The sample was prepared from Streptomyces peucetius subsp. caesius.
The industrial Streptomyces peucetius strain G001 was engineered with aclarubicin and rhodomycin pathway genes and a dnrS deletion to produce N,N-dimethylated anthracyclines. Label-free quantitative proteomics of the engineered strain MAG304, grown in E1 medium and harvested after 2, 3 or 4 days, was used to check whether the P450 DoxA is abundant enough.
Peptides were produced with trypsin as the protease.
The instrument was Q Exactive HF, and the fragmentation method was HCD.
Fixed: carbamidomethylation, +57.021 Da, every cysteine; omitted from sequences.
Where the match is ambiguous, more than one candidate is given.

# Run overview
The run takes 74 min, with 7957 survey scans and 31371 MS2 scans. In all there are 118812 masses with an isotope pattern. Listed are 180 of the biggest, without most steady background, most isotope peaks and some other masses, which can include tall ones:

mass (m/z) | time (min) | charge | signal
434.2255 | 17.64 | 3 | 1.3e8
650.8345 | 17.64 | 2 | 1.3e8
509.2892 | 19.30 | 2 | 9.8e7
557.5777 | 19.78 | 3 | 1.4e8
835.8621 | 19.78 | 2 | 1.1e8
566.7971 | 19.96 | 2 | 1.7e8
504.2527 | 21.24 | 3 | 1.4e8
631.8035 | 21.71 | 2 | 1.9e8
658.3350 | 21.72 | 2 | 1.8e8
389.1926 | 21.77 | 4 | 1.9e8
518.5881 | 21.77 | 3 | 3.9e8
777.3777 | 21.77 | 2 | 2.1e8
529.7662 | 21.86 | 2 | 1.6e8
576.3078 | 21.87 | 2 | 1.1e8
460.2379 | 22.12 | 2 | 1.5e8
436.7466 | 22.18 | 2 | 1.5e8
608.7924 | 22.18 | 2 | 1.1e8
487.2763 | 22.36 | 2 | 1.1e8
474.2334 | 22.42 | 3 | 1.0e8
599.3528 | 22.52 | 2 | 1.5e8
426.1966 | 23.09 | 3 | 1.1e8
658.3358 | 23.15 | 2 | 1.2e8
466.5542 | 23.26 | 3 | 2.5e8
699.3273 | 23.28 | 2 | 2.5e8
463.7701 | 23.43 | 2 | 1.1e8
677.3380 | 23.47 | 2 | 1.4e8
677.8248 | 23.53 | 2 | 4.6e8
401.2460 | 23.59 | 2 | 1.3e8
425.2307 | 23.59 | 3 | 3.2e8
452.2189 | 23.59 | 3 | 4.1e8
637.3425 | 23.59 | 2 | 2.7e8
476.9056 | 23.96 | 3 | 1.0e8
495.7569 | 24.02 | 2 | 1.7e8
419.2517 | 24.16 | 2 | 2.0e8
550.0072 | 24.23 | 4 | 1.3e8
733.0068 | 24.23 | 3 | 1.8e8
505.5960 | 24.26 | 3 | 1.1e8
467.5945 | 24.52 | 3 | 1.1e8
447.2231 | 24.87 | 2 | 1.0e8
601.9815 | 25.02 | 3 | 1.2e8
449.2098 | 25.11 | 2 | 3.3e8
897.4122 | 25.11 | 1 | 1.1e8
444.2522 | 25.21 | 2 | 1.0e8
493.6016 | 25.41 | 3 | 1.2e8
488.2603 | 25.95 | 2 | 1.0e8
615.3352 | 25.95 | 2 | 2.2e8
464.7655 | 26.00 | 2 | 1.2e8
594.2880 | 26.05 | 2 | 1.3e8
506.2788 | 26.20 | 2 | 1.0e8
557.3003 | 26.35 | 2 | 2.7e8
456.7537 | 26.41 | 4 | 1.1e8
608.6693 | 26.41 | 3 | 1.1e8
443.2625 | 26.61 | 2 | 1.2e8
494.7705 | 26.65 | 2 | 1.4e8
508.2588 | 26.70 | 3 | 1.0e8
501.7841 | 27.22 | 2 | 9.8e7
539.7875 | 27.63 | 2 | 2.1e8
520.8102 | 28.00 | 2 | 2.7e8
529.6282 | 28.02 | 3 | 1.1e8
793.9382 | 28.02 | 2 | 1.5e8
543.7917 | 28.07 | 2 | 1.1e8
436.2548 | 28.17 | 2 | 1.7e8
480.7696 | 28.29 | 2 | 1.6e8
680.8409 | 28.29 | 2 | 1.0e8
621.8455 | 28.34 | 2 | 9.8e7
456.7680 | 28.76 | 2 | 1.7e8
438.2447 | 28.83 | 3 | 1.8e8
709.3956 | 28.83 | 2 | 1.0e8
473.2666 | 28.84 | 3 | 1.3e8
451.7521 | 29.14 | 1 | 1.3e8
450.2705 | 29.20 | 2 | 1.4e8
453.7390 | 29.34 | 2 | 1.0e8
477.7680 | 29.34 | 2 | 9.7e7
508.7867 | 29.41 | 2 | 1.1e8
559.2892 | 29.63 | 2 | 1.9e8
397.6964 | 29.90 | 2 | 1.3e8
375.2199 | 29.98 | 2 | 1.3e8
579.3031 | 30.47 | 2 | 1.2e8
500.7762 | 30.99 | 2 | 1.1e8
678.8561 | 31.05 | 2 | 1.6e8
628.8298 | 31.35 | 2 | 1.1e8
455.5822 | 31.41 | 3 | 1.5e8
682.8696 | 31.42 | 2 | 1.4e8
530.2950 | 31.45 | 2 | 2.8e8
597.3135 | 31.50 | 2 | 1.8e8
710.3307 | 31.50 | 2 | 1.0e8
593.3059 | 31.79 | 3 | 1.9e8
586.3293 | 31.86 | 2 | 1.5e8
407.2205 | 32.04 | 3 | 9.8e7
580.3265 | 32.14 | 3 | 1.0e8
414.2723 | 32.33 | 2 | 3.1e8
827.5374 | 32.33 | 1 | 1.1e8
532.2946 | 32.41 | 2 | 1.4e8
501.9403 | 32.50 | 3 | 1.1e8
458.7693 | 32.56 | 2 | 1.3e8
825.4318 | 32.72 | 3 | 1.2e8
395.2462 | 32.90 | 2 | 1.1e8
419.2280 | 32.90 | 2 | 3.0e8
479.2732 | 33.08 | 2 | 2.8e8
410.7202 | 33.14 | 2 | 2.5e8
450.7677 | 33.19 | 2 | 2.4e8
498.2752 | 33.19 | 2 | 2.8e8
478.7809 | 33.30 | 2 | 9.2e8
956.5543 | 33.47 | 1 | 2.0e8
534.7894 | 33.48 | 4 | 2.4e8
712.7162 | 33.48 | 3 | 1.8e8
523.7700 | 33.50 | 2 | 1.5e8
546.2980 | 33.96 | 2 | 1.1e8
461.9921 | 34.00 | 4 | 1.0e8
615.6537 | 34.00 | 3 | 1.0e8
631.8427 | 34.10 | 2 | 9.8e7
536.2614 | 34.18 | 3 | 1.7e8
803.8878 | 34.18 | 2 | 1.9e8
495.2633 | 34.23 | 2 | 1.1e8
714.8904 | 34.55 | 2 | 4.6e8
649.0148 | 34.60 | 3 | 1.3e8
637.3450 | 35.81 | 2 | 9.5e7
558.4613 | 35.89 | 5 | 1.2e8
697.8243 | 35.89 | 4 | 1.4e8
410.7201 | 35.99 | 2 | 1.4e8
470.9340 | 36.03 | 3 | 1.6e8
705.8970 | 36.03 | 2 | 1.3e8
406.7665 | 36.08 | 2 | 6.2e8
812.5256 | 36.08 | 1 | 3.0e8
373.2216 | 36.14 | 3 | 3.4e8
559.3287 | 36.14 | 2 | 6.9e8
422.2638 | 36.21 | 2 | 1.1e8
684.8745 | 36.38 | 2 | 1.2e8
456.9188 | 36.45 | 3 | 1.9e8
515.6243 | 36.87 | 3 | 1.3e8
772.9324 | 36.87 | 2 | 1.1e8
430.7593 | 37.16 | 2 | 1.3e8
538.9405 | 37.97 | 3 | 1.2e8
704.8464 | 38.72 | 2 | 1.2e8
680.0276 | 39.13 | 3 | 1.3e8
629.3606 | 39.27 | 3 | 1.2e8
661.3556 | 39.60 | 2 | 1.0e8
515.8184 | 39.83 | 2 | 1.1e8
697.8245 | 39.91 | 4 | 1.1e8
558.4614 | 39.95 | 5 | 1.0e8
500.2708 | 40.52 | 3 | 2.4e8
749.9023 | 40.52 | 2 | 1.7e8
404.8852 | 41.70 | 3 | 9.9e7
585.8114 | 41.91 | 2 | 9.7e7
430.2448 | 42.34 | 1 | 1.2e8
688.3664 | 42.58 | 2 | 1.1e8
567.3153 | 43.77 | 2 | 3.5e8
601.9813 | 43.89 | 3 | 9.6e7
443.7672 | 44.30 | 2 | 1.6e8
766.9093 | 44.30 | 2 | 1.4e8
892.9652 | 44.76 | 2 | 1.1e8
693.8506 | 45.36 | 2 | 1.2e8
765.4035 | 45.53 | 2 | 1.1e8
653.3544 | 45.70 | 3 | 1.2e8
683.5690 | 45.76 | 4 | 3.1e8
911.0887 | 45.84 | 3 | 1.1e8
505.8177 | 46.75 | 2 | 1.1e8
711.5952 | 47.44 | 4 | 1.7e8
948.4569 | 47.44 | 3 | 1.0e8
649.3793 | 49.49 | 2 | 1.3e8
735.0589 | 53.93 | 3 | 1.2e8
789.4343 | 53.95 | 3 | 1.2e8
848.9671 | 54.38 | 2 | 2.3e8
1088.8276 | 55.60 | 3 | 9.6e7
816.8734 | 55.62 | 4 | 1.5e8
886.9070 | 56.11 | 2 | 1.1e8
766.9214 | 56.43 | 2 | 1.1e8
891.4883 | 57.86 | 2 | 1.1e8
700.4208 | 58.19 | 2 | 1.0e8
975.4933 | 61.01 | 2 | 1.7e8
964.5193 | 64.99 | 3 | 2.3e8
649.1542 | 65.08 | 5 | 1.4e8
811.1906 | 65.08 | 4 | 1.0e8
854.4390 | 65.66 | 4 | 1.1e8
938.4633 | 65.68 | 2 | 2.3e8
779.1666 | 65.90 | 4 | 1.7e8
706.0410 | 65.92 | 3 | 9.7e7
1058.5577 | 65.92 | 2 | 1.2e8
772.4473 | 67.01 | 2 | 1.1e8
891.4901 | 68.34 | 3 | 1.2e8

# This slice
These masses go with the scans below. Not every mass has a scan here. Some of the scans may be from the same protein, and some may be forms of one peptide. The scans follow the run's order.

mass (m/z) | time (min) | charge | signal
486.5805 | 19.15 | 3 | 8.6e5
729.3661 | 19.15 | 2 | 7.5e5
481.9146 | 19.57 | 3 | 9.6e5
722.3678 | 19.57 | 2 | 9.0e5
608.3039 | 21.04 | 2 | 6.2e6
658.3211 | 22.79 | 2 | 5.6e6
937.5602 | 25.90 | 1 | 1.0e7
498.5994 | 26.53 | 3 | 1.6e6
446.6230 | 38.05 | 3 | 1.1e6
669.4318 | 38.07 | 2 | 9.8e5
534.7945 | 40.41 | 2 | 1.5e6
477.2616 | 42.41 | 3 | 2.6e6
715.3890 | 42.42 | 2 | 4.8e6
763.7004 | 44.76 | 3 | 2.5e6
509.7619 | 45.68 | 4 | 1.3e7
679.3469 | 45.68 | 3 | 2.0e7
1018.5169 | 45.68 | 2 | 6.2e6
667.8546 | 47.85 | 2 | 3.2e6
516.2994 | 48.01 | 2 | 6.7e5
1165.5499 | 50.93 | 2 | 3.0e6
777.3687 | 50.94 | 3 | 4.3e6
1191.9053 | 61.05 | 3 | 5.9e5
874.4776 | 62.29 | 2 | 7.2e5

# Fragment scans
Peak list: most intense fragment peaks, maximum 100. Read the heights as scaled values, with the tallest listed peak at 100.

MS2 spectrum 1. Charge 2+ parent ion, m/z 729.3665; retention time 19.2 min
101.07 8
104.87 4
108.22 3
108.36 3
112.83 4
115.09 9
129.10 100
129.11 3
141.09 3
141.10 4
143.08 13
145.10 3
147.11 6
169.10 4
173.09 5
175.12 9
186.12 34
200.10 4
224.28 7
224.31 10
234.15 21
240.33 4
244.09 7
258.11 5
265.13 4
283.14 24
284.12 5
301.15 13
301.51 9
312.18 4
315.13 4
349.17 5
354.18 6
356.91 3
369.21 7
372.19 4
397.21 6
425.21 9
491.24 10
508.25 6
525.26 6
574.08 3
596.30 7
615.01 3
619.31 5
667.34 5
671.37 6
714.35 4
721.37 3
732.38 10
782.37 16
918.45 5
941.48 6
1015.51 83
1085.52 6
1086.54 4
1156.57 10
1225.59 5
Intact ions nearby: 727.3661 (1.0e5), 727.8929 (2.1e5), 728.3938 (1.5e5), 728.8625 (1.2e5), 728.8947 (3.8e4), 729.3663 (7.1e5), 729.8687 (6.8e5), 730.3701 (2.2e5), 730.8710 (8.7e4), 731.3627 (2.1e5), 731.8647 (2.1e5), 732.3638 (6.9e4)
Labelled peaks: 147.11 -> y1 +K; 234.15 -> y2 +S; 349.17 -> y3 +D; 491.24 -> y5 +AA; 619.31 -> y6 +Q; 732.38 -> y7 +I; 918.45 -> y9 +AD; 1015.51 -> y10 +P; 508.25 -> y10++; 143.08 -> b2 +AA; 258.11 -> b3 +D; 315.13 -> b4 +G; 129.10 -> y1-H2O; 425.21 -> b5-H2O; 115.09 -> a2; 244.09 -> internal-ADG; 284.12 -> internal-PAD; 301.15 -> internal-DGK; 372.19 -> internal-ADGK; 397.21 -> internal-PADI; 525.26 -> internal-PADIQ; 596.30 -> internal-PADIQA; 101.07 -> Q immonium
Potential peptides:
#1 AADGKPADIQAADSK [firm, 99%]

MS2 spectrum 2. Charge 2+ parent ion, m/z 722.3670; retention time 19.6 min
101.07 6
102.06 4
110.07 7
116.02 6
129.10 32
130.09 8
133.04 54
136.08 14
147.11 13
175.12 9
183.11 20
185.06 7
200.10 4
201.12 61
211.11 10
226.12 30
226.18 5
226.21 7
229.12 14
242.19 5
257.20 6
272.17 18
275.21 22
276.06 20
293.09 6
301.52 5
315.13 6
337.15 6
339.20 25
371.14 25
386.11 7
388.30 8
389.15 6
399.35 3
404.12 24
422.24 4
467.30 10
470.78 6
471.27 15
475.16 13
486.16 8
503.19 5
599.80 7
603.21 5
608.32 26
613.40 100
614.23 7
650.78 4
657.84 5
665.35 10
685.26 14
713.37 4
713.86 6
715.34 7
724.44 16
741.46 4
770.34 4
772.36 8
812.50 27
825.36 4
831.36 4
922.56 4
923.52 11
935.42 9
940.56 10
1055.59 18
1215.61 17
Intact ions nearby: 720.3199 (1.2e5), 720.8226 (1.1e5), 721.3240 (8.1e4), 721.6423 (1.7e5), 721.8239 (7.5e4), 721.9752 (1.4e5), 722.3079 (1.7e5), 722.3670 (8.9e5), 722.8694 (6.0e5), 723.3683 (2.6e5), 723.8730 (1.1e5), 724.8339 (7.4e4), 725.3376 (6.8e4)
Labelled peaks: 147.11 -> y1 +K; 275.21 -> y2 +K; 388.30 -> y3 +I; 613.40 -> y5 +PQ; 741.46 -> y6 +Q; 812.50 -> y7 +A; 940.56 -> y8 +Q; 470.78 -> y8++; 1055.59 -> y9 +D; 1215.61 -> y10 +C; 608.32 -> y10++; 657.84 -> y11++ +V; 229.12 -> b2 +EV; 389.15 -> b3 +C; 129.10 -> y1-H2O; 130.09 -> y1-NH3; 257.20 -> y2-H2O; 724.44 -> y6-NH3; 923.52 -> y8-NH3; 599.80 -> y10-NH3++; 211.11 -> b2-H2O; 371.14 -> b3-H2O; 486.16 -> b4-H2O; 614.23 -> b5-H2O; 685.26 -> b6-H2O; 102.06 -> a1; 201.12 -> a2; 713.37 -> p-H2O++; 713.86 -> p-NH3++; 200.10 -> internal-QA; 226.12 -> internal-QP; 242.19 -> internal-IK; 276.06 -> internal-CD; 315.13 -> internal-DQA; 339.20 -> internal-PQI; 404.12 -> internal-CDQ; 467.30 -> internal-PQIK; 475.16 -> internal-CDQA; 101.07 -> Q immonium; 133.04 -> C(cam) immonium
Potential peptides:
#1 EVCDQAQPQIKK [firm, 99%]
Looks chimeric with: AGRVDTDGYCENCGHAQPR (3+, m/z 721.64): 175.12 -> y1; 272.17 -> y2; 471.27 -> y4; 715.34 -> b7; 772.36 -> b8; 935.42 -> b9

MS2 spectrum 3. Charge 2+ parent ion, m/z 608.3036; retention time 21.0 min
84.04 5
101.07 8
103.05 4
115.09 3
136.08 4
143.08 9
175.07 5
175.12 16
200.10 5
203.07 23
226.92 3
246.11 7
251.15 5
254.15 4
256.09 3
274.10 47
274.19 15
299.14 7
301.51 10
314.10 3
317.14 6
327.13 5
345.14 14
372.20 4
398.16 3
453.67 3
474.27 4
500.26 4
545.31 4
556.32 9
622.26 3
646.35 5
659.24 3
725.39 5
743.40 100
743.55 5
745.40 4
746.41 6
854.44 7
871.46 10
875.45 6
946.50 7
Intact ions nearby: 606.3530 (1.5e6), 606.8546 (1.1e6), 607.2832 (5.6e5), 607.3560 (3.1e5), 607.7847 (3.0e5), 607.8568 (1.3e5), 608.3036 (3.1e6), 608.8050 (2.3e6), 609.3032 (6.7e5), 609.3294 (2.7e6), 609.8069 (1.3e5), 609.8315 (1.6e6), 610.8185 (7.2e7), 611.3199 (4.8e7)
Labelled peaks: 175.12 -> y1 +R; 274.19 -> y2 +V; 474.27 -> y4 +AE; 545.31 -> y5 +A; 646.35 -> y6 +T; 743.40 -> y7 +P; 372.20 -> y7++; 871.46 -> y8 +Q; 203.07 -> b2 +SD; 274.10 -> b3 +A; 345.14 -> b4 +A; 725.39 -> y7-H2O; 854.44 -> y8-NH3; 256.09 -> b3-H2O; 327.13 -> b4-H2O; 175.07 -> a2; 246.11 -> a3; 317.14 -> a4; 115.09 -> internal-AA-CO; 143.08 -> internal-AA; 200.10 -> internal-AQ; 84.04 -> E-H2O immonium; 101.07 -> Q immonium
Potential peptides:
#1 SDAAQPTAAEVR [firm, 99%]

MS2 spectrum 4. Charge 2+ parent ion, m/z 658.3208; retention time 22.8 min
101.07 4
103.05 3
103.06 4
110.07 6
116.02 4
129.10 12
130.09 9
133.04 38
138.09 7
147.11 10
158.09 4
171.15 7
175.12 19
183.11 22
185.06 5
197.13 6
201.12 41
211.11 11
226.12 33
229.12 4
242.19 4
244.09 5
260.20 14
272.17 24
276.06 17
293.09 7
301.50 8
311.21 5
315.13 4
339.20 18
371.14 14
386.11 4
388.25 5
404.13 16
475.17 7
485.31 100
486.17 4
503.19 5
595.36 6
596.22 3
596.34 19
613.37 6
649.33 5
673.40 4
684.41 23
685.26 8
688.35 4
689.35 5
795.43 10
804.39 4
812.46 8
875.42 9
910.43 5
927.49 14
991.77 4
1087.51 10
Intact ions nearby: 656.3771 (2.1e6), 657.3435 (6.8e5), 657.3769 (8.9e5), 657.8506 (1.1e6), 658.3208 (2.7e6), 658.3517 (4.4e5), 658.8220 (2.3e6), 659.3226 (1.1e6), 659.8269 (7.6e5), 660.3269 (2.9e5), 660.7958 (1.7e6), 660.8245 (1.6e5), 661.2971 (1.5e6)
Relative to scan 2, the neutral mass is about 128.09 Da lighter. The peaks in common include that scan's b2 and y1. Shifted by that mass: that scan's y3 to 260.20 (y2 here), y5 to 485.31 (y4 here), y6 to 613.37 (y5 here), y7 to 684.41 (y6 here), y8 to 812.46 (y7 here).
Labelled peaks: 147.11 -> y1 +K; 260.20 -> y2 +I; 388.25 -> y3 +Q; 485.31 -> y4 +P; 613.37 -> y5 +Q; 684.41 -> y6 +A; 812.46 -> y7 +Q; 927.49 -> y8 +D; 1087.51 -> y9 +C; 229.12 -> b2 +EV; 129.10 -> y1-H2O; 130.09 -> y1-NH3; 596.34 -> y5-NH3; 795.43 -> y7-NH3; 211.11 -> b2-H2O; 371.14 -> b3-H2O; 486.17 -> b4-H2O; 685.26 -> b6-H2O; 201.12 -> a2; 226.12 -> internal-QP; 244.09 -> internal-DQ; 276.06 -> internal-CD; 315.13 -> internal-DQA; 339.20 -> internal-PQI; 404.13 -> internal-CDQ; 503.19 -> internal-VCDQ; 101.07 -> Q immonium; 133.04 -> C(cam) immonium
Potential peptides:
#1 EVCDQAQPQIK [firm, 99%]

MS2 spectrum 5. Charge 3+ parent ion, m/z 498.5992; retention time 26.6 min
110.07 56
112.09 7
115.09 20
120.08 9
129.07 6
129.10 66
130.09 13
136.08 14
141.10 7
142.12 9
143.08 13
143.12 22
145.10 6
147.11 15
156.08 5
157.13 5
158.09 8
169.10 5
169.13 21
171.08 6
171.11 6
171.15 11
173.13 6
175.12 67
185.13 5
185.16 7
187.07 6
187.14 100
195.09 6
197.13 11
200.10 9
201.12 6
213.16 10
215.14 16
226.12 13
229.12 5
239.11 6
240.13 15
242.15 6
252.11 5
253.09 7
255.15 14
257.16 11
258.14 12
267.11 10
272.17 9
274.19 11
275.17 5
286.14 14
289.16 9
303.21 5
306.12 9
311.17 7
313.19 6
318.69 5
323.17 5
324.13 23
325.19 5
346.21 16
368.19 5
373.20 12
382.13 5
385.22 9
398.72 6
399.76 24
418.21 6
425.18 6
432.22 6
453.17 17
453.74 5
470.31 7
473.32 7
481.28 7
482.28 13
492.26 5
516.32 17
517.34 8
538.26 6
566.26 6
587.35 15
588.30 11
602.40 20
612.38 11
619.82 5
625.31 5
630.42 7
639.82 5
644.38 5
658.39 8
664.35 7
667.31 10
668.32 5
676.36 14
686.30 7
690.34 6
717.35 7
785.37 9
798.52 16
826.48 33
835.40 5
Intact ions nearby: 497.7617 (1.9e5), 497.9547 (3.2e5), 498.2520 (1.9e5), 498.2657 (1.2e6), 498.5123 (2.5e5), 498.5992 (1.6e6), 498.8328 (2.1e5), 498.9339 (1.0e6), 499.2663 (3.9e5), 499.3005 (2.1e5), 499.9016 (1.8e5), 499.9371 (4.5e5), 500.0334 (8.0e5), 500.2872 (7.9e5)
Labelled peaks: 175.12 -> y1 +R; 289.16 -> y2 +N; 418.21 -> y3 +E; 588.30 -> y5 +AV; 717.35 -> y6 +E; 619.82 -> y10++; 676.36 -> y11++ +L; 143.08 -> b2 +AA; 664.35 -> b6; 453.74 -> b8++ +LE; 158.09 -> y1-NH3; 255.15 -> b5-H2O++; 115.09 -> a2; 385.22 -> internal-LDR; 110.07 -> H immonium; 112.09 -> R-NH3 immonium
Potential peptides:
#1 AALDRHLEAVENR [good, 90%]
Looks chimeric with: TLADHEPAAAGIAQK (3+, m/z 498.26): 147.11 -> y1; 215.14 -> b2; 275.17 -> y2; 346.21 -> y3; 516.32 -> y5; 538.26 -> b5; 587.35 -> y6; 658.39 -> y7; 667.31 -> b6; 826.48 -> y9; 835.40 -> b8

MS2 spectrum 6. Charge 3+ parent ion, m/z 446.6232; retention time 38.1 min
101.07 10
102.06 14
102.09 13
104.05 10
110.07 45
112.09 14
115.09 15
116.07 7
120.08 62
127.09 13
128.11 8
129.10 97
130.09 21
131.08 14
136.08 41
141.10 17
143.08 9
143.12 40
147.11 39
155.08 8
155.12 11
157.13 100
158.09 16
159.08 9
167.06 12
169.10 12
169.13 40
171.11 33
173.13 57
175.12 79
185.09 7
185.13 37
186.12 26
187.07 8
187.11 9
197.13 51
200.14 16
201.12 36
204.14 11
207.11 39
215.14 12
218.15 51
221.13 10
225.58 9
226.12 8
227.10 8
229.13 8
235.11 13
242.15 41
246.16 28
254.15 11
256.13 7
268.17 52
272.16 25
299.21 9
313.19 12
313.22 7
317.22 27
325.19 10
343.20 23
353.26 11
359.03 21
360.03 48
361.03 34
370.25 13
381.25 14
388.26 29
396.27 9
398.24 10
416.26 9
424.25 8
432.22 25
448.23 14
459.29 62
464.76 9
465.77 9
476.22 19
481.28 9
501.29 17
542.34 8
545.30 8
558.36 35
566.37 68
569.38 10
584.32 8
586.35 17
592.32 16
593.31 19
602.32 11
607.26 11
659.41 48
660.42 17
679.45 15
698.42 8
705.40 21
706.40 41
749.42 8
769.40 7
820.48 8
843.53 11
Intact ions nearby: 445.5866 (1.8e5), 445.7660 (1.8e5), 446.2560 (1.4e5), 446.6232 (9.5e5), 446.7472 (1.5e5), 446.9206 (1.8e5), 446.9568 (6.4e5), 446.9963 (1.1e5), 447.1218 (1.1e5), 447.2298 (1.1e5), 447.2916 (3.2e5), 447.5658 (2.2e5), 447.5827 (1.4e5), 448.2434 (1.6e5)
Labelled peaks: 147.11 -> y1 +K; 218.15 -> y2 +A; 317.22 -> y3 +V; 388.26 -> y4 +A; 459.29 -> y5 +A; 558.36 -> y6 +V; 659.41 -> y7 +T; 843.53 -> y9 +AI; 171.11 -> b2 +IG; 299.21 -> b3 +K; 396.27 -> b4 +P; 566.37 -> b6 +VA; 679.45 -> b7 +I; 129.10 -> y1-H2O; 130.09 -> y1-NH3; 200.14 -> y2-H2O; 201.12 -> y2-NH3; 370.25 -> y4-H2O; 141.10 -> b3-H2O++; 143.12 -> a2; 242.15 -> internal-VAA; 254.15 -> internal-TVA-H2O; 268.17 -> internal-PVA; 272.16 -> internal-TVA; 313.19 -> internal-AAVA; 343.20 -> internal-TVAA; 381.25 -> internal-PVAI
Potential peptides:
#1 IGKPVAITVAAVAK [firm, 99%]

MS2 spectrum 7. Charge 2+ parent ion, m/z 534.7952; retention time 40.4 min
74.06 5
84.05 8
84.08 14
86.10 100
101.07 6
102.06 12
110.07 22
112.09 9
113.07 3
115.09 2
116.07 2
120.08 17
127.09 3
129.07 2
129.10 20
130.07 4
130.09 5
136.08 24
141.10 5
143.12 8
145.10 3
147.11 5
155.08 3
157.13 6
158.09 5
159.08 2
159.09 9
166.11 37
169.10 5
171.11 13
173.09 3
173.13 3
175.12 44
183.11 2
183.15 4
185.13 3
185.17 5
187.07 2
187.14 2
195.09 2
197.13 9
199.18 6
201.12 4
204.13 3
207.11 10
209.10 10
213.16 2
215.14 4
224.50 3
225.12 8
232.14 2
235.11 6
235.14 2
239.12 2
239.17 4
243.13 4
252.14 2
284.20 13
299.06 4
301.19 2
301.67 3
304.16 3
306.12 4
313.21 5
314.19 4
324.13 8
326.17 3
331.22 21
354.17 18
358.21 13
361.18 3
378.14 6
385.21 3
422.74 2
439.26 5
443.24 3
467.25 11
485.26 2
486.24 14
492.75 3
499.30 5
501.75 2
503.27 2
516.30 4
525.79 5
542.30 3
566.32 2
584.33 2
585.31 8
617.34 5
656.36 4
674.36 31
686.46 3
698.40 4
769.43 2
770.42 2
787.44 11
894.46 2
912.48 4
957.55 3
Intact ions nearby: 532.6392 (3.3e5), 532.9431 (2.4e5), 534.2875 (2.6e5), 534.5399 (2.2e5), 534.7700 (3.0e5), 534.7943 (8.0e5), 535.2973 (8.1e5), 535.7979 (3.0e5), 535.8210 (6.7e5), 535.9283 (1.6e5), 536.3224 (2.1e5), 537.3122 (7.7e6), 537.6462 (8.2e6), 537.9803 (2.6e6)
Labelled peaks: 175.12 -> y1 +R; 331.22 -> y2 +R; 503.27 -> y4 +GD; 252.14 -> y4++; 301.67 -> y5++ +V; 358.21 -> y6++ +L; 422.74 -> y7++ +E; 957.55 -> y8 +L; 225.12 -> b2 +(-17.03)-QL; 354.17 -> b3 +E; 467.25 -> b4 +L; 566.32 -> b5 +V; 894.46 -> b8 +GDR; 158.09 -> y1-NH3; 313.21 -> y2-H2O; 314.19 -> y2-NH3; 485.26 -> y4-H2O; 486.24 -> y4-NH3; 243.13 -> y4-H2O++; 584.33 -> y5-H2O; 585.31 -> y5-NH3; 698.40 -> y6-NH3; 207.11 -> b2-H2O; 84.05 -> a1; 197.13 -> a2; 326.17 -> a3; 439.26 -> a4; 525.79 -> p-H2O++; 185.17 -> internal-LV-CO; 213.16 -> internal-LV; 86.10 -> L/I immonium; 101.07 -> Q immonium; 102.06 -> E immonium; 112.09 -> R-NH3 immonium
Potential peptides:
#1 (-17.03)-QLELVGDRR [firm, 99%]

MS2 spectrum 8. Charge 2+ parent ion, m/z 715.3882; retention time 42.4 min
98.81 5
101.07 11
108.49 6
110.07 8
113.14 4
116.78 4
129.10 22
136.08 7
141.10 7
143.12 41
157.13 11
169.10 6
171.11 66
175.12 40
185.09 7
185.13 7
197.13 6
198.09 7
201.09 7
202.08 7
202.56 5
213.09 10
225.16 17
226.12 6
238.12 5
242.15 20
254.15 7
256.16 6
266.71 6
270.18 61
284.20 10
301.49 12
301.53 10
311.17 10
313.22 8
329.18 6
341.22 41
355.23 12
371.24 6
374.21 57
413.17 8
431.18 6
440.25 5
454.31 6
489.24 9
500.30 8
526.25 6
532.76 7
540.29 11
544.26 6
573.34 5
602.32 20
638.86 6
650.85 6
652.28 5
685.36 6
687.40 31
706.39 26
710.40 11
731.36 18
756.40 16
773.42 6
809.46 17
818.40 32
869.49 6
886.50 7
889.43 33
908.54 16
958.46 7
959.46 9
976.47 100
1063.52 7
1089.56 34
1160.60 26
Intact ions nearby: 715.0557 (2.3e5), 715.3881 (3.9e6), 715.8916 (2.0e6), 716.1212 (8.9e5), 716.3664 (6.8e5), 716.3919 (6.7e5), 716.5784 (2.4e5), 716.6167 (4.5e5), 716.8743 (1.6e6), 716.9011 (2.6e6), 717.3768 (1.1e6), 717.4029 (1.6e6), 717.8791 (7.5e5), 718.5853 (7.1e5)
Labelled peaks: 175.12 -> y1 +R; 374.21 -> y4 +AGA; 489.24 -> y5 +D; 602.32 -> y6 +L; 731.36 -> y7 +E; 818.40 -> y8 +S; 889.43 -> y9 +A; 976.47 -> y10 +S; 1089.56 -> y11 +I; 1160.60 -> y12 +A; 171.11 -> b2 +AV; 270.18 -> b3 +V; 341.22 -> b4 +A; 454.31 -> b5 +I; 958.46 -> y10-H2O; 959.46 -> y10-NH3; 143.12 -> a2; 313.22 -> a4; 706.39 -> p-H2O++; 157.13 -> internal-AI-CO; 185.13 -> internal-AI; 284.20 -> internal-VAI
Potential peptides:
#1 AVVAISASELDAGAR [firm, 99%]

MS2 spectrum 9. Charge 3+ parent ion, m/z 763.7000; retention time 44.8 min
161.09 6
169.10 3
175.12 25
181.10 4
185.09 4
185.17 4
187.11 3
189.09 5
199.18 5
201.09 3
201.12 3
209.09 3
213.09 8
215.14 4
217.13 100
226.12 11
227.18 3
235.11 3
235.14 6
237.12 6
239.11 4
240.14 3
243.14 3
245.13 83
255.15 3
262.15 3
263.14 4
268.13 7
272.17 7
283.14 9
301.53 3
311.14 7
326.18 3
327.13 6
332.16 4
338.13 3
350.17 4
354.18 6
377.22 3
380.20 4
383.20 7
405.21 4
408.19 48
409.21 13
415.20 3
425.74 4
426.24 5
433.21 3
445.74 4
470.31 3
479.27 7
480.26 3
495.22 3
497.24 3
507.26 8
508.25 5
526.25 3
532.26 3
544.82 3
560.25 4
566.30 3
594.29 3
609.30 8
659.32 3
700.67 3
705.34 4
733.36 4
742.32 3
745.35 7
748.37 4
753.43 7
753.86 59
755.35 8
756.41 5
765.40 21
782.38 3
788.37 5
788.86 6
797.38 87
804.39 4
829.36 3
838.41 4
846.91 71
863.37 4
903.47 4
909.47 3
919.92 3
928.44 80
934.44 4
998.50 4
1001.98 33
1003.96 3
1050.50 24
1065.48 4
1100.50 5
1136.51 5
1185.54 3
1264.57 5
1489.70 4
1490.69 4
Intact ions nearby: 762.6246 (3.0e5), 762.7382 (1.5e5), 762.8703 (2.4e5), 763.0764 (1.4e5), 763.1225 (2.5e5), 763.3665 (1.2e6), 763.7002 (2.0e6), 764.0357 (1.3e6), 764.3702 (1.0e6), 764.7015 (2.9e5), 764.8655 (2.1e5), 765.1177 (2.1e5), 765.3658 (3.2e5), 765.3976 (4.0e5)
Labelled peaks: 175.12 -> y1 +R; 609.30 -> y5; 765.40 -> y6 +R; 383.20 -> y6++; 753.86 -> y13++; 797.38 -> y14++ +S; 846.91 -> y15++ +V; 928.44 -> y16++ +Y; 1001.98 -> y17++ +F; 1050.50 -> y18++ +P; 700.67 -> y18+++; 189.09 -> b2 +ST; 433.21 -> b4 +PF; 782.38 -> b7 +YVS; 748.37 -> y6-NH3; 934.44 -> y8-NH3; 1065.48 -> y9-NH3; 1136.51 -> y10-NH3; 1264.57 -> y11-NH3; 1489.70 -> y13-NH3; 745.35 -> y13-NH3++; 788.37 -> y14-H2O++; 788.86 -> y14-NH3++; 838.41 -> y15-NH3++; 268.13 -> b3-H2O; 415.20 -> b4-H2O; 161.09 -> a2; 405.21 -> a4; 169.10 -> internal-VS-H2O; 185.09 -> internal-SP; 187.11 -> internal-VS; 201.09 -> internal-AE; 217.13 -> internal-PF-CO; 226.12 -> internal-PQ; 235.11 -> internal-YA; 235.14 -> internal-YV-CO; 245.13 -> internal-PF; 263.14 -> internal-YV; 283.14 -> internal-FY-CO; 311.14 -> internal-FY; 332.16 -> internal-YVS-H2O; 350.17 -> internal-YVS; 354.18 -> internal-PQQ; 408.19 -> internal-PFY; 497.24 -> internal-FYVS; 507.26 -> internal-PFYV; 594.29 -> internal-PFYVS; 1490.69 -> y13-NH3 M+1
Potential peptides:
#1 STPFYVSPQQAMADRAEYAR via the M+1 peak [firm, 99%]

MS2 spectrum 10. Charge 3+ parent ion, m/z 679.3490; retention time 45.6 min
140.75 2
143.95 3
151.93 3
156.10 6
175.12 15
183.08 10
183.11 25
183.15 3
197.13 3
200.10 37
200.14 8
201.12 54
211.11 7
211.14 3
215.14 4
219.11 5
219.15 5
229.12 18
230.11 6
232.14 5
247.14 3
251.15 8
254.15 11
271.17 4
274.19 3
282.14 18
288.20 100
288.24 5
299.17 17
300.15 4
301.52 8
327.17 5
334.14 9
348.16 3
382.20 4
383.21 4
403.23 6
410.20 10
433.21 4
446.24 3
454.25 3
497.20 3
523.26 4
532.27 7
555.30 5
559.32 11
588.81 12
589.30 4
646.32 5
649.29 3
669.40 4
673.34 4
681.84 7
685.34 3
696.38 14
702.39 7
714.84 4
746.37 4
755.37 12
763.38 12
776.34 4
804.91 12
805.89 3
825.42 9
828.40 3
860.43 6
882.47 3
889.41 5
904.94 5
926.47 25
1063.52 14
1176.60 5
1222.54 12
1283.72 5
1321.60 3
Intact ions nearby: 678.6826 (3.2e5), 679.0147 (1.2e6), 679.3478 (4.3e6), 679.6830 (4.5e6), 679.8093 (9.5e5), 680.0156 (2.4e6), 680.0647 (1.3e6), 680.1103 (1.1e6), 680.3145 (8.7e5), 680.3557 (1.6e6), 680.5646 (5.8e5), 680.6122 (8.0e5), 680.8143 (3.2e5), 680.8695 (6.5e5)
Labelled peaks: 175.12 -> y1 +R; 288.20 -> y2 +L; 403.23 -> y3 +D; 559.32 -> y5 +GV; 696.38 -> y6 +H; 825.42 -> y7 +E; 926.47 -> y8 +T; 1063.52 -> y9 +H; 532.27 -> y9++; 1176.60 -> y10 +L; 588.81 -> y10++; 646.32 -> y11++ +D; 681.84 -> y12++ +A; 755.37 -> y13++ +F; 804.91 -> y14++ +V; 229.12 -> b2 +EV; 300.15 -> b3 +A; 860.43 -> b8; 271.17 -> y2-NH3; 523.26 -> y9-H2O++; 746.37 -> y13-H2O++; 211.11 -> b2-H2O; 282.14 -> b3-H2O; 410.20 -> b4-H2O; 201.12 -> a2; 673.34 -> p-H2O+++; 200.10 -> internal-AQ; 219.11 -> internal-FA; 219.15 -> internal-VF-CO; 247.14 -> internal-VF; 251.15 -> internal-LH; 299.17 -> internal-VAQ; 334.14 -> internal-FAD; 433.21 -> internal-VFAD; 446.24 -> internal-AQVF
Potential peptides:
#1 EVAQVFADLHTEHGVDLR [firm, 99%]

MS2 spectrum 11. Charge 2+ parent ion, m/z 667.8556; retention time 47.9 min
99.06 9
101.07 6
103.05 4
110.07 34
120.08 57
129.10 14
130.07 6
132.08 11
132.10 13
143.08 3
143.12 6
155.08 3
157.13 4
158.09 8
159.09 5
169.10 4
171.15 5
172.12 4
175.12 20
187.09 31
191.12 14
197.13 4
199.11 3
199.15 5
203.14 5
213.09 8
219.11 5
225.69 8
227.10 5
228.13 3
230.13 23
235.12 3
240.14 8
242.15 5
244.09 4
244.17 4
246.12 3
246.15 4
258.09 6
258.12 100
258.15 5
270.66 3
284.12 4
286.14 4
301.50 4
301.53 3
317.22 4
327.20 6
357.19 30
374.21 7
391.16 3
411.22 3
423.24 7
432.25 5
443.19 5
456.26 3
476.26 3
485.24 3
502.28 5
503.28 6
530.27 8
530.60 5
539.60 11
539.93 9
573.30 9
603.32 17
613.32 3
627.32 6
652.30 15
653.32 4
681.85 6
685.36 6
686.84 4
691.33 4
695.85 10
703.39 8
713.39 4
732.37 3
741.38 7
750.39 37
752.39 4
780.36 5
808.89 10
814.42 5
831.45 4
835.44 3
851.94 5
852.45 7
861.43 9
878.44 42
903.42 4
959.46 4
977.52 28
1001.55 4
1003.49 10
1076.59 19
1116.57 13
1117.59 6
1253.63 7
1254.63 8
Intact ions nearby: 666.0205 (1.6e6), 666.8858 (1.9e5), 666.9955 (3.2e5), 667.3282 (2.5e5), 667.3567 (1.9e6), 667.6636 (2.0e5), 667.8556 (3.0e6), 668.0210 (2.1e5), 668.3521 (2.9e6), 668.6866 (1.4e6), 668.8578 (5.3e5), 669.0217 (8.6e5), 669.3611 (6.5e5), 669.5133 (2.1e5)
Labelled peaks: 317.22 -> y3 +GLK; 432.25 -> y4 +D; 503.28 -> y5 +A; 703.39 -> y7 +TV; 831.45 -> y8 +Q; 1001.55 -> y10 +GL; 1116.57 -> y11 +D; 219.11 -> b2 +FA; 391.16 -> b4 +DG; 129.10 -> y1-H2O; 814.42 -> b8-H2O; 191.12 -> a2; 101.07 -> Q immonium; 120.08 -> F immonium
Potential peptides:
#1 FADGLQTVADGLK [good, 90%]
Looks chimeric with: AWVVQFTQGAAR (2+, m/z 667.35): 175.12 -> y1; 246.15 -> y2; 258.12 -> b2; 357.19 -> b3; 374.21 -> y4; 456.26 -> b4; 878.44 -> y8; 977.52 -> y9; 1076.59 -> y10

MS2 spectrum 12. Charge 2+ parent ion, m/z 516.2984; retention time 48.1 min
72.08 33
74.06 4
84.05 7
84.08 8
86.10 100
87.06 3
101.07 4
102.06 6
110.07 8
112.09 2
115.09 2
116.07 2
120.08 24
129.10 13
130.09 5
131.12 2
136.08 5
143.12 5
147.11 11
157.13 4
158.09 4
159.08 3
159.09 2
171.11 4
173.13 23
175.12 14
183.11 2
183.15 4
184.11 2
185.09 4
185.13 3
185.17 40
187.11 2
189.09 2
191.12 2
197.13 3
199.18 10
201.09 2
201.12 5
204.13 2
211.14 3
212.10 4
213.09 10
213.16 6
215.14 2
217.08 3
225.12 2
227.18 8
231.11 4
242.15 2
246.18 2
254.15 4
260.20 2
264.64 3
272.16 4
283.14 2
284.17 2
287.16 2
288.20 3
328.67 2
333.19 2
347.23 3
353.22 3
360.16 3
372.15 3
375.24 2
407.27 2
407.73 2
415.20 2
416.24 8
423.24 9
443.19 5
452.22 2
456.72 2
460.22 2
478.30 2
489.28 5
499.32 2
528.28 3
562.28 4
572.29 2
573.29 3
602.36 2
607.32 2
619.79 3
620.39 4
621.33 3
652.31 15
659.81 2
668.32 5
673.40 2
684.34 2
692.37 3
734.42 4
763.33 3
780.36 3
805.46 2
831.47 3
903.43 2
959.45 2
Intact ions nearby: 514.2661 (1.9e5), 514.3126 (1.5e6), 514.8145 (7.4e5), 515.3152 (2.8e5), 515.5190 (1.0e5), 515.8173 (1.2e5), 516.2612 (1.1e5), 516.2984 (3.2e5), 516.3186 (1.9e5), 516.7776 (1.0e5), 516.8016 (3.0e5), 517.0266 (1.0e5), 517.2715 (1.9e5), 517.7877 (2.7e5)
Labelled peaks: 147.11 -> y1 +K; 260.20 -> y2 +L; 407.27 -> y3 +F; 478.30 -> y4 +A; 620.39 -> y6 +AA; 734.42 -> y7 +N; 831.47 -> y8 +P; 416.24 -> y8++; 201.12 -> b2 +SI; 129.10 -> y1-H2O; 130.09 -> y1-NH3; 407.73 -> y8-NH3++; 183.11 -> b2-H2O; 607.32 -> b7-H2O; 173.13 -> a2; 283.14 -> internal-PNA; 572.29 -> internal-PNAAAF; 84.08 -> K-NH3 immonium; 86.10 -> L/I immonium; 87.06 -> N immonium; 120.08 -> F immonium
Potential peptides:
#1 SIPNAAAFLK [firm, 99%]

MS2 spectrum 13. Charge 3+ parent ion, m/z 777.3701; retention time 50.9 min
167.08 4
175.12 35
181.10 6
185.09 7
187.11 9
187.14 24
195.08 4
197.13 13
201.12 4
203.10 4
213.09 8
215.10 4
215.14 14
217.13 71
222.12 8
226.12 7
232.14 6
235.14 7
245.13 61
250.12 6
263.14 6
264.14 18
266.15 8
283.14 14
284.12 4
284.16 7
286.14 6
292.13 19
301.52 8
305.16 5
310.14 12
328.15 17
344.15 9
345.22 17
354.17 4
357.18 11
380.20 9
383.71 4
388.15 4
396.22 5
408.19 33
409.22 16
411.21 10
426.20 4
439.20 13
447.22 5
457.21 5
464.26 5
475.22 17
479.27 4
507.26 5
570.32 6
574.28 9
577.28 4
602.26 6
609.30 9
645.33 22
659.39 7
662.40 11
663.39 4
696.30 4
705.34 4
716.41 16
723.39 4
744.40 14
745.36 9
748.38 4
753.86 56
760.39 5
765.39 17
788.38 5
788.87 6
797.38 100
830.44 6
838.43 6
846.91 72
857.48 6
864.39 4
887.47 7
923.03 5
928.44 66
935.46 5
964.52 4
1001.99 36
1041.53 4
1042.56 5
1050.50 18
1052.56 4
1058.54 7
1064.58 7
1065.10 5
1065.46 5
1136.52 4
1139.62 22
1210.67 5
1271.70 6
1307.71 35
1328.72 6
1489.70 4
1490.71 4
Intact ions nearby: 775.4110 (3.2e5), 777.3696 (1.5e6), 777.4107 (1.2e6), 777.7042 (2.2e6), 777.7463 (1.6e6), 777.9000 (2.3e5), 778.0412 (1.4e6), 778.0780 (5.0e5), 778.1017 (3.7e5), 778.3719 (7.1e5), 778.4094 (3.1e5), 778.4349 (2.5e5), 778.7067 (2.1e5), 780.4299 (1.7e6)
Labelled peaks: 175.12 -> y1 +R; 409.22 -> y3 +YA; 609.30 -> y5 +AE; 765.39 -> y6 +R; 577.28 -> y10++; 705.34 -> y12++ +QQ; 753.86 -> y13++ +P; 797.38 -> y14++ +S; 846.91 -> y15++ +V; 928.44 -> y16++ +Y; 1001.99 -> y17++ +F; 1050.50 -> y18++ +P; 328.15 -> b3 +(+42.01)-STP; 475.22 -> b4 +F; 748.38 -> y6-NH3; 1136.52 -> y10-NH3; 788.38 -> y14-H2O++; 788.87 -> y14-NH3++; 213.09 -> b2-H2O; 310.14 -> b3-H2O; 457.21 -> b4-H2O; 203.10 -> a2; 447.22 -> a4; 167.08 -> internal-SP-H2O; 185.09 -> internal-SP; 187.11 -> internal-VS; 217.13 -> internal-PF-CO; 226.12 -> internal-PQ; 235.14 -> internal-YV-CO; 245.13 -> internal-PF; 263.14 -> internal-YV; 266.15 -> internal-VSP-H2O; 284.16 -> internal-VSP; 408.19 -> internal-PFY; 507.26 -> internal-PFYV
Potential peptides:
#1 (+42.01)-STPFYVSPQQAMADRAEYAR [firm, 99%]
Looks chimeric with: LTLDDLSQHPAPGQLVANDIGR (3+, m/z 777.41): 215.14 -> b2; 232.14 -> y2; 345.22 -> y3; 645.33 -> y6; 744.40 -> y7; 857.48 -> y8; 1042.56 -> y10; 1139.62 -> y11; 1307.71 -> y13

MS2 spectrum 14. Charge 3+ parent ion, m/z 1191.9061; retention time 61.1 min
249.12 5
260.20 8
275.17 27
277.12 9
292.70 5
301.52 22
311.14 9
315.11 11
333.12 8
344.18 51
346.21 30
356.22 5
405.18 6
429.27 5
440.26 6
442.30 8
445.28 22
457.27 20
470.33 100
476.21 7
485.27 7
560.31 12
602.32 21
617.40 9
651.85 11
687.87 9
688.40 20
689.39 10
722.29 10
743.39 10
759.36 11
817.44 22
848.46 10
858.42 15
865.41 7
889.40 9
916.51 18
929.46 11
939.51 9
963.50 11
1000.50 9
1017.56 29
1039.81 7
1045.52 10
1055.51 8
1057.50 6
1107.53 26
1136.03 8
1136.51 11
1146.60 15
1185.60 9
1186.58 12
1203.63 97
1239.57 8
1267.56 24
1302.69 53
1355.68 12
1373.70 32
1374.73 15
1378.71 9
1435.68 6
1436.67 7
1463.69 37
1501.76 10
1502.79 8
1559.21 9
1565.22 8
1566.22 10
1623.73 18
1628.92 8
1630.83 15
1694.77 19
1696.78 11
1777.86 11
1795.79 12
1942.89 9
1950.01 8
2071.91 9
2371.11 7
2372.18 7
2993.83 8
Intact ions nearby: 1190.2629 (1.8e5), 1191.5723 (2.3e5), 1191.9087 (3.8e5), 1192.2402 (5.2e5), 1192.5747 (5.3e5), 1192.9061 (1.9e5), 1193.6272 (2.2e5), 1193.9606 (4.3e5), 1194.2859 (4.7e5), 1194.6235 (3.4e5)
Labelled peaks: 275.17 -> y3 +AGK; 346.21 -> y4 +A; 445.28 -> y5 +V; 560.31 -> y6 +D; 688.40 -> y7 +K; 817.44 -> y8 +E; 916.51 -> y9 +V; 1017.56 -> y10 +T; 1146.60 -> y11 +E; 1203.63 -> y12 +G; 602.32 -> y12++; 1302.69 -> y13 +V; 651.85 -> y13++; 1501.76 -> y15 +QA; 1630.83 -> y16 +E; 1777.86 -> y17 +F; 1950.01 -> y19 +AT; 1055.51 -> y20++ +C; 344.18 -> b3 +TLE; 457.27 -> b4 +L; 1107.53 -> b9; 1267.56 -> b10 +C; 1463.69 -> b12 +PV; 1623.73 -> b13 +C; 1694.77 -> b14 +A; 1795.79 -> b15 +T; 1942.89 -> b16 +F; 2071.91 -> b17 +E; 1136.03 -> b19++ +QA; 1185.60 -> y12-H2O; 1186.58 -> y12-NH3; 889.40 -> b15-H2O++; 429.27 -> a4; 1239.57 -> a10; 1435.68 -> a12; 249.12 -> internal-TF; 277.12 -> internal-FE; 315.11 -> internal-CAT-H2O; 333.12 -> internal-CAT; 356.22 -> internal-LEL; 405.18 -> internal-FEQ
Potential peptides:
#1 TLELYEDSRCPVCATFEQAVGETVEKDVAAGK via the M+1 peak [firm, 98%]

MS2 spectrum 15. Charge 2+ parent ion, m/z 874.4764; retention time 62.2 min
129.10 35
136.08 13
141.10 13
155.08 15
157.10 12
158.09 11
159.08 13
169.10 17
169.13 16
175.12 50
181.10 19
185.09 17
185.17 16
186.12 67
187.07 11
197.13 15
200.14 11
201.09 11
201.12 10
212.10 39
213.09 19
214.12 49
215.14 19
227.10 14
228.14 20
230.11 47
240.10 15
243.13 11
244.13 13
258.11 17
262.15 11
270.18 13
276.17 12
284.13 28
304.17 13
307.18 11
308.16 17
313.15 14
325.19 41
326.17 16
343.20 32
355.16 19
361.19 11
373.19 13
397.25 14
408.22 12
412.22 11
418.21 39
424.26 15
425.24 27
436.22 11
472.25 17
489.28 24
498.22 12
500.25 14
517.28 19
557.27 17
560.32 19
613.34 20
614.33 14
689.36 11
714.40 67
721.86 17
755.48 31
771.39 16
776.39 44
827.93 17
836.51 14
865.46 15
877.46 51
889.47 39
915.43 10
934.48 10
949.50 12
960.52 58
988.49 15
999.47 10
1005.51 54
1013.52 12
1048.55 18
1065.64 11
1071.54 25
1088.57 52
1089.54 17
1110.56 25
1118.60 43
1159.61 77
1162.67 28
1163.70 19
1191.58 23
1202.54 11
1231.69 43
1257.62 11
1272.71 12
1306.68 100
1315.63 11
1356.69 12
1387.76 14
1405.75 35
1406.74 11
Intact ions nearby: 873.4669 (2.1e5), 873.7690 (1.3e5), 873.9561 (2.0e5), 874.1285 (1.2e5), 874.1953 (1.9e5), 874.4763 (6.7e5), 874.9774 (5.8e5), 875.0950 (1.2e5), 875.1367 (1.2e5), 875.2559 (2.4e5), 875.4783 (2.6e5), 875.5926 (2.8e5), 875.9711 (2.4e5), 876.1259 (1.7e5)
Labelled peaks: 175.12 -> y1 +R; 489.28 -> y5; 560.32 -> y6 +A; 689.36 -> y7 +E; 776.39 -> y8 +S; 889.47 -> y9 +L; 960.52 -> y10 +A; 1088.57 -> y11 +Q; 1159.61 -> y12 +A; 1306.68 -> y13 +F; 1405.75 -> y14 +V; 230.11 -> b2 +QT; 343.20 -> b3 +L; 158.09 -> y1-NH3; 472.25 -> y5-NH3; 1071.54 -> y11-NH3; 212.10 -> b2-H2O; 213.09 -> b2-NH3; 325.19 -> b3-H2O; 326.17 -> b3-NH3; 424.26 -> b4-H2O; 425.24 -> b4-NH3; 865.46 -> p-H2O++; 214.12 -> internal-AAA; 244.13 -> internal-ATA; 418.21 -> internal-FAQA
Potential peptides:
#1 QTLVFAQALSEATAAAR [firm, 99%]

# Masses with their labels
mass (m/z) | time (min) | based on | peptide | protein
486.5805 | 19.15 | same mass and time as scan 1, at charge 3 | AADGKPADIQAADSK | Small secreted protein (A0ABY6I969)
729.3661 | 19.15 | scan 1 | AADGKPADIQAADSK | Small secreted protein (A0ABY6I969)
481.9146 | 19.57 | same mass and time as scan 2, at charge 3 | EVCDQAQPQIKK | Small secreted protein (A0ABY6I969)
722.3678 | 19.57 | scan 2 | EVCDQAQPQIKK | Small secreted protein (A0ABY6I969)
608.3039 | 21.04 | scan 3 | SDAAQPTAAEVR | Uncharacterized protein (A0ABY6I5I3)
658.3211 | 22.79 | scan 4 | EVCDQAQPQIK | Small secreted protein (A0ABY6I969)
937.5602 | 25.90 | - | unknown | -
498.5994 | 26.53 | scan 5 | AALDRHLEAVENR | Uncharacterized protein (A0ABY6I5I3)
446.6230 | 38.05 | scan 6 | IGKPVAITVAAVAK | IclR family transcriptional regulator (A0ABY6IAU5)
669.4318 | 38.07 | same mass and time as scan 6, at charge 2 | IGKPVAITVAAVAK | IclR family transcriptional regulator (A0ABY6IAU5)
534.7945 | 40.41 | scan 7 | (-17.03)-QLELVGDRR | TetR/AcrR family transcriptional regulator (A0ABY6II35)
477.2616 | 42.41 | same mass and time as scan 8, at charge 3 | AVVAISASELDAGAR | TetR/AcrR family transcriptional regulator (A0ABY6II35)
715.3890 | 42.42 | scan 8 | AVVAISASELDAGAR | TetR/AcrR family transcriptional regulator (A0ABY6II35)
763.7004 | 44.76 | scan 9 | STPFYVSPQQAMADRAEYAR via the M+1 peak | prcA
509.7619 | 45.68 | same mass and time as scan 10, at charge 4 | EVAQVFADLHTEHGVDLR | -
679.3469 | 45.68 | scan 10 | EVAQVFADLHTEHGVDLR | -
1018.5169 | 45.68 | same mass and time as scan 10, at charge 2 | EVAQVFADLHTEHGVDLR | -
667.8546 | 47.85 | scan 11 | FADGLQTVADGLK | Small secreted protein (A0ABY6I969)
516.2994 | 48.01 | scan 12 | SIPNAAAFLK | IclR family transcriptional regulator (A0ABY6IAU5)
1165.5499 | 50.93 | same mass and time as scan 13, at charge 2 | (+42.01)-STPFYVSPQQAMADRAEYAR | prcA
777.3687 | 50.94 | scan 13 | (+42.01)-STPFYVSPQQAMADRAEYAR | prcA
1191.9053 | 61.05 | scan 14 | TLELYEDSRCPVCATFEQAVGETVEKDVAAGK via the M+1 peak | -
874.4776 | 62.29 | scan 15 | QTLVFAQALSEATAAAR | -

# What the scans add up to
- Scans 1, 2, 4 and 11: 4 peptides of Small secreted protein (OGH68_20175, A0ABY6I969). These scans cover residues 36-47, 59-73 and 136-148 of its 195 residues.
- Scans 3 and 5: 2 peptides of Uncharacterized protein (OGH68_07040, A0ABY6I5I3). These scans cover residues 2-13 and 21-33 of its 219 residues.
- Scans 6 and 12: 2 peptides of IclR family transcriptional regulator (OGH68_23420, A0ABY6IAU5). These scans cover residues 123-136 and 163-172 of its 254 residues.
- Scans 7 and 8: 2 peptides of TetR/AcrR family transcriptional regulator (OGH68_26610, A0ABY6II35). These scans cover residues 91-99 and 102-116 of its 188 residues.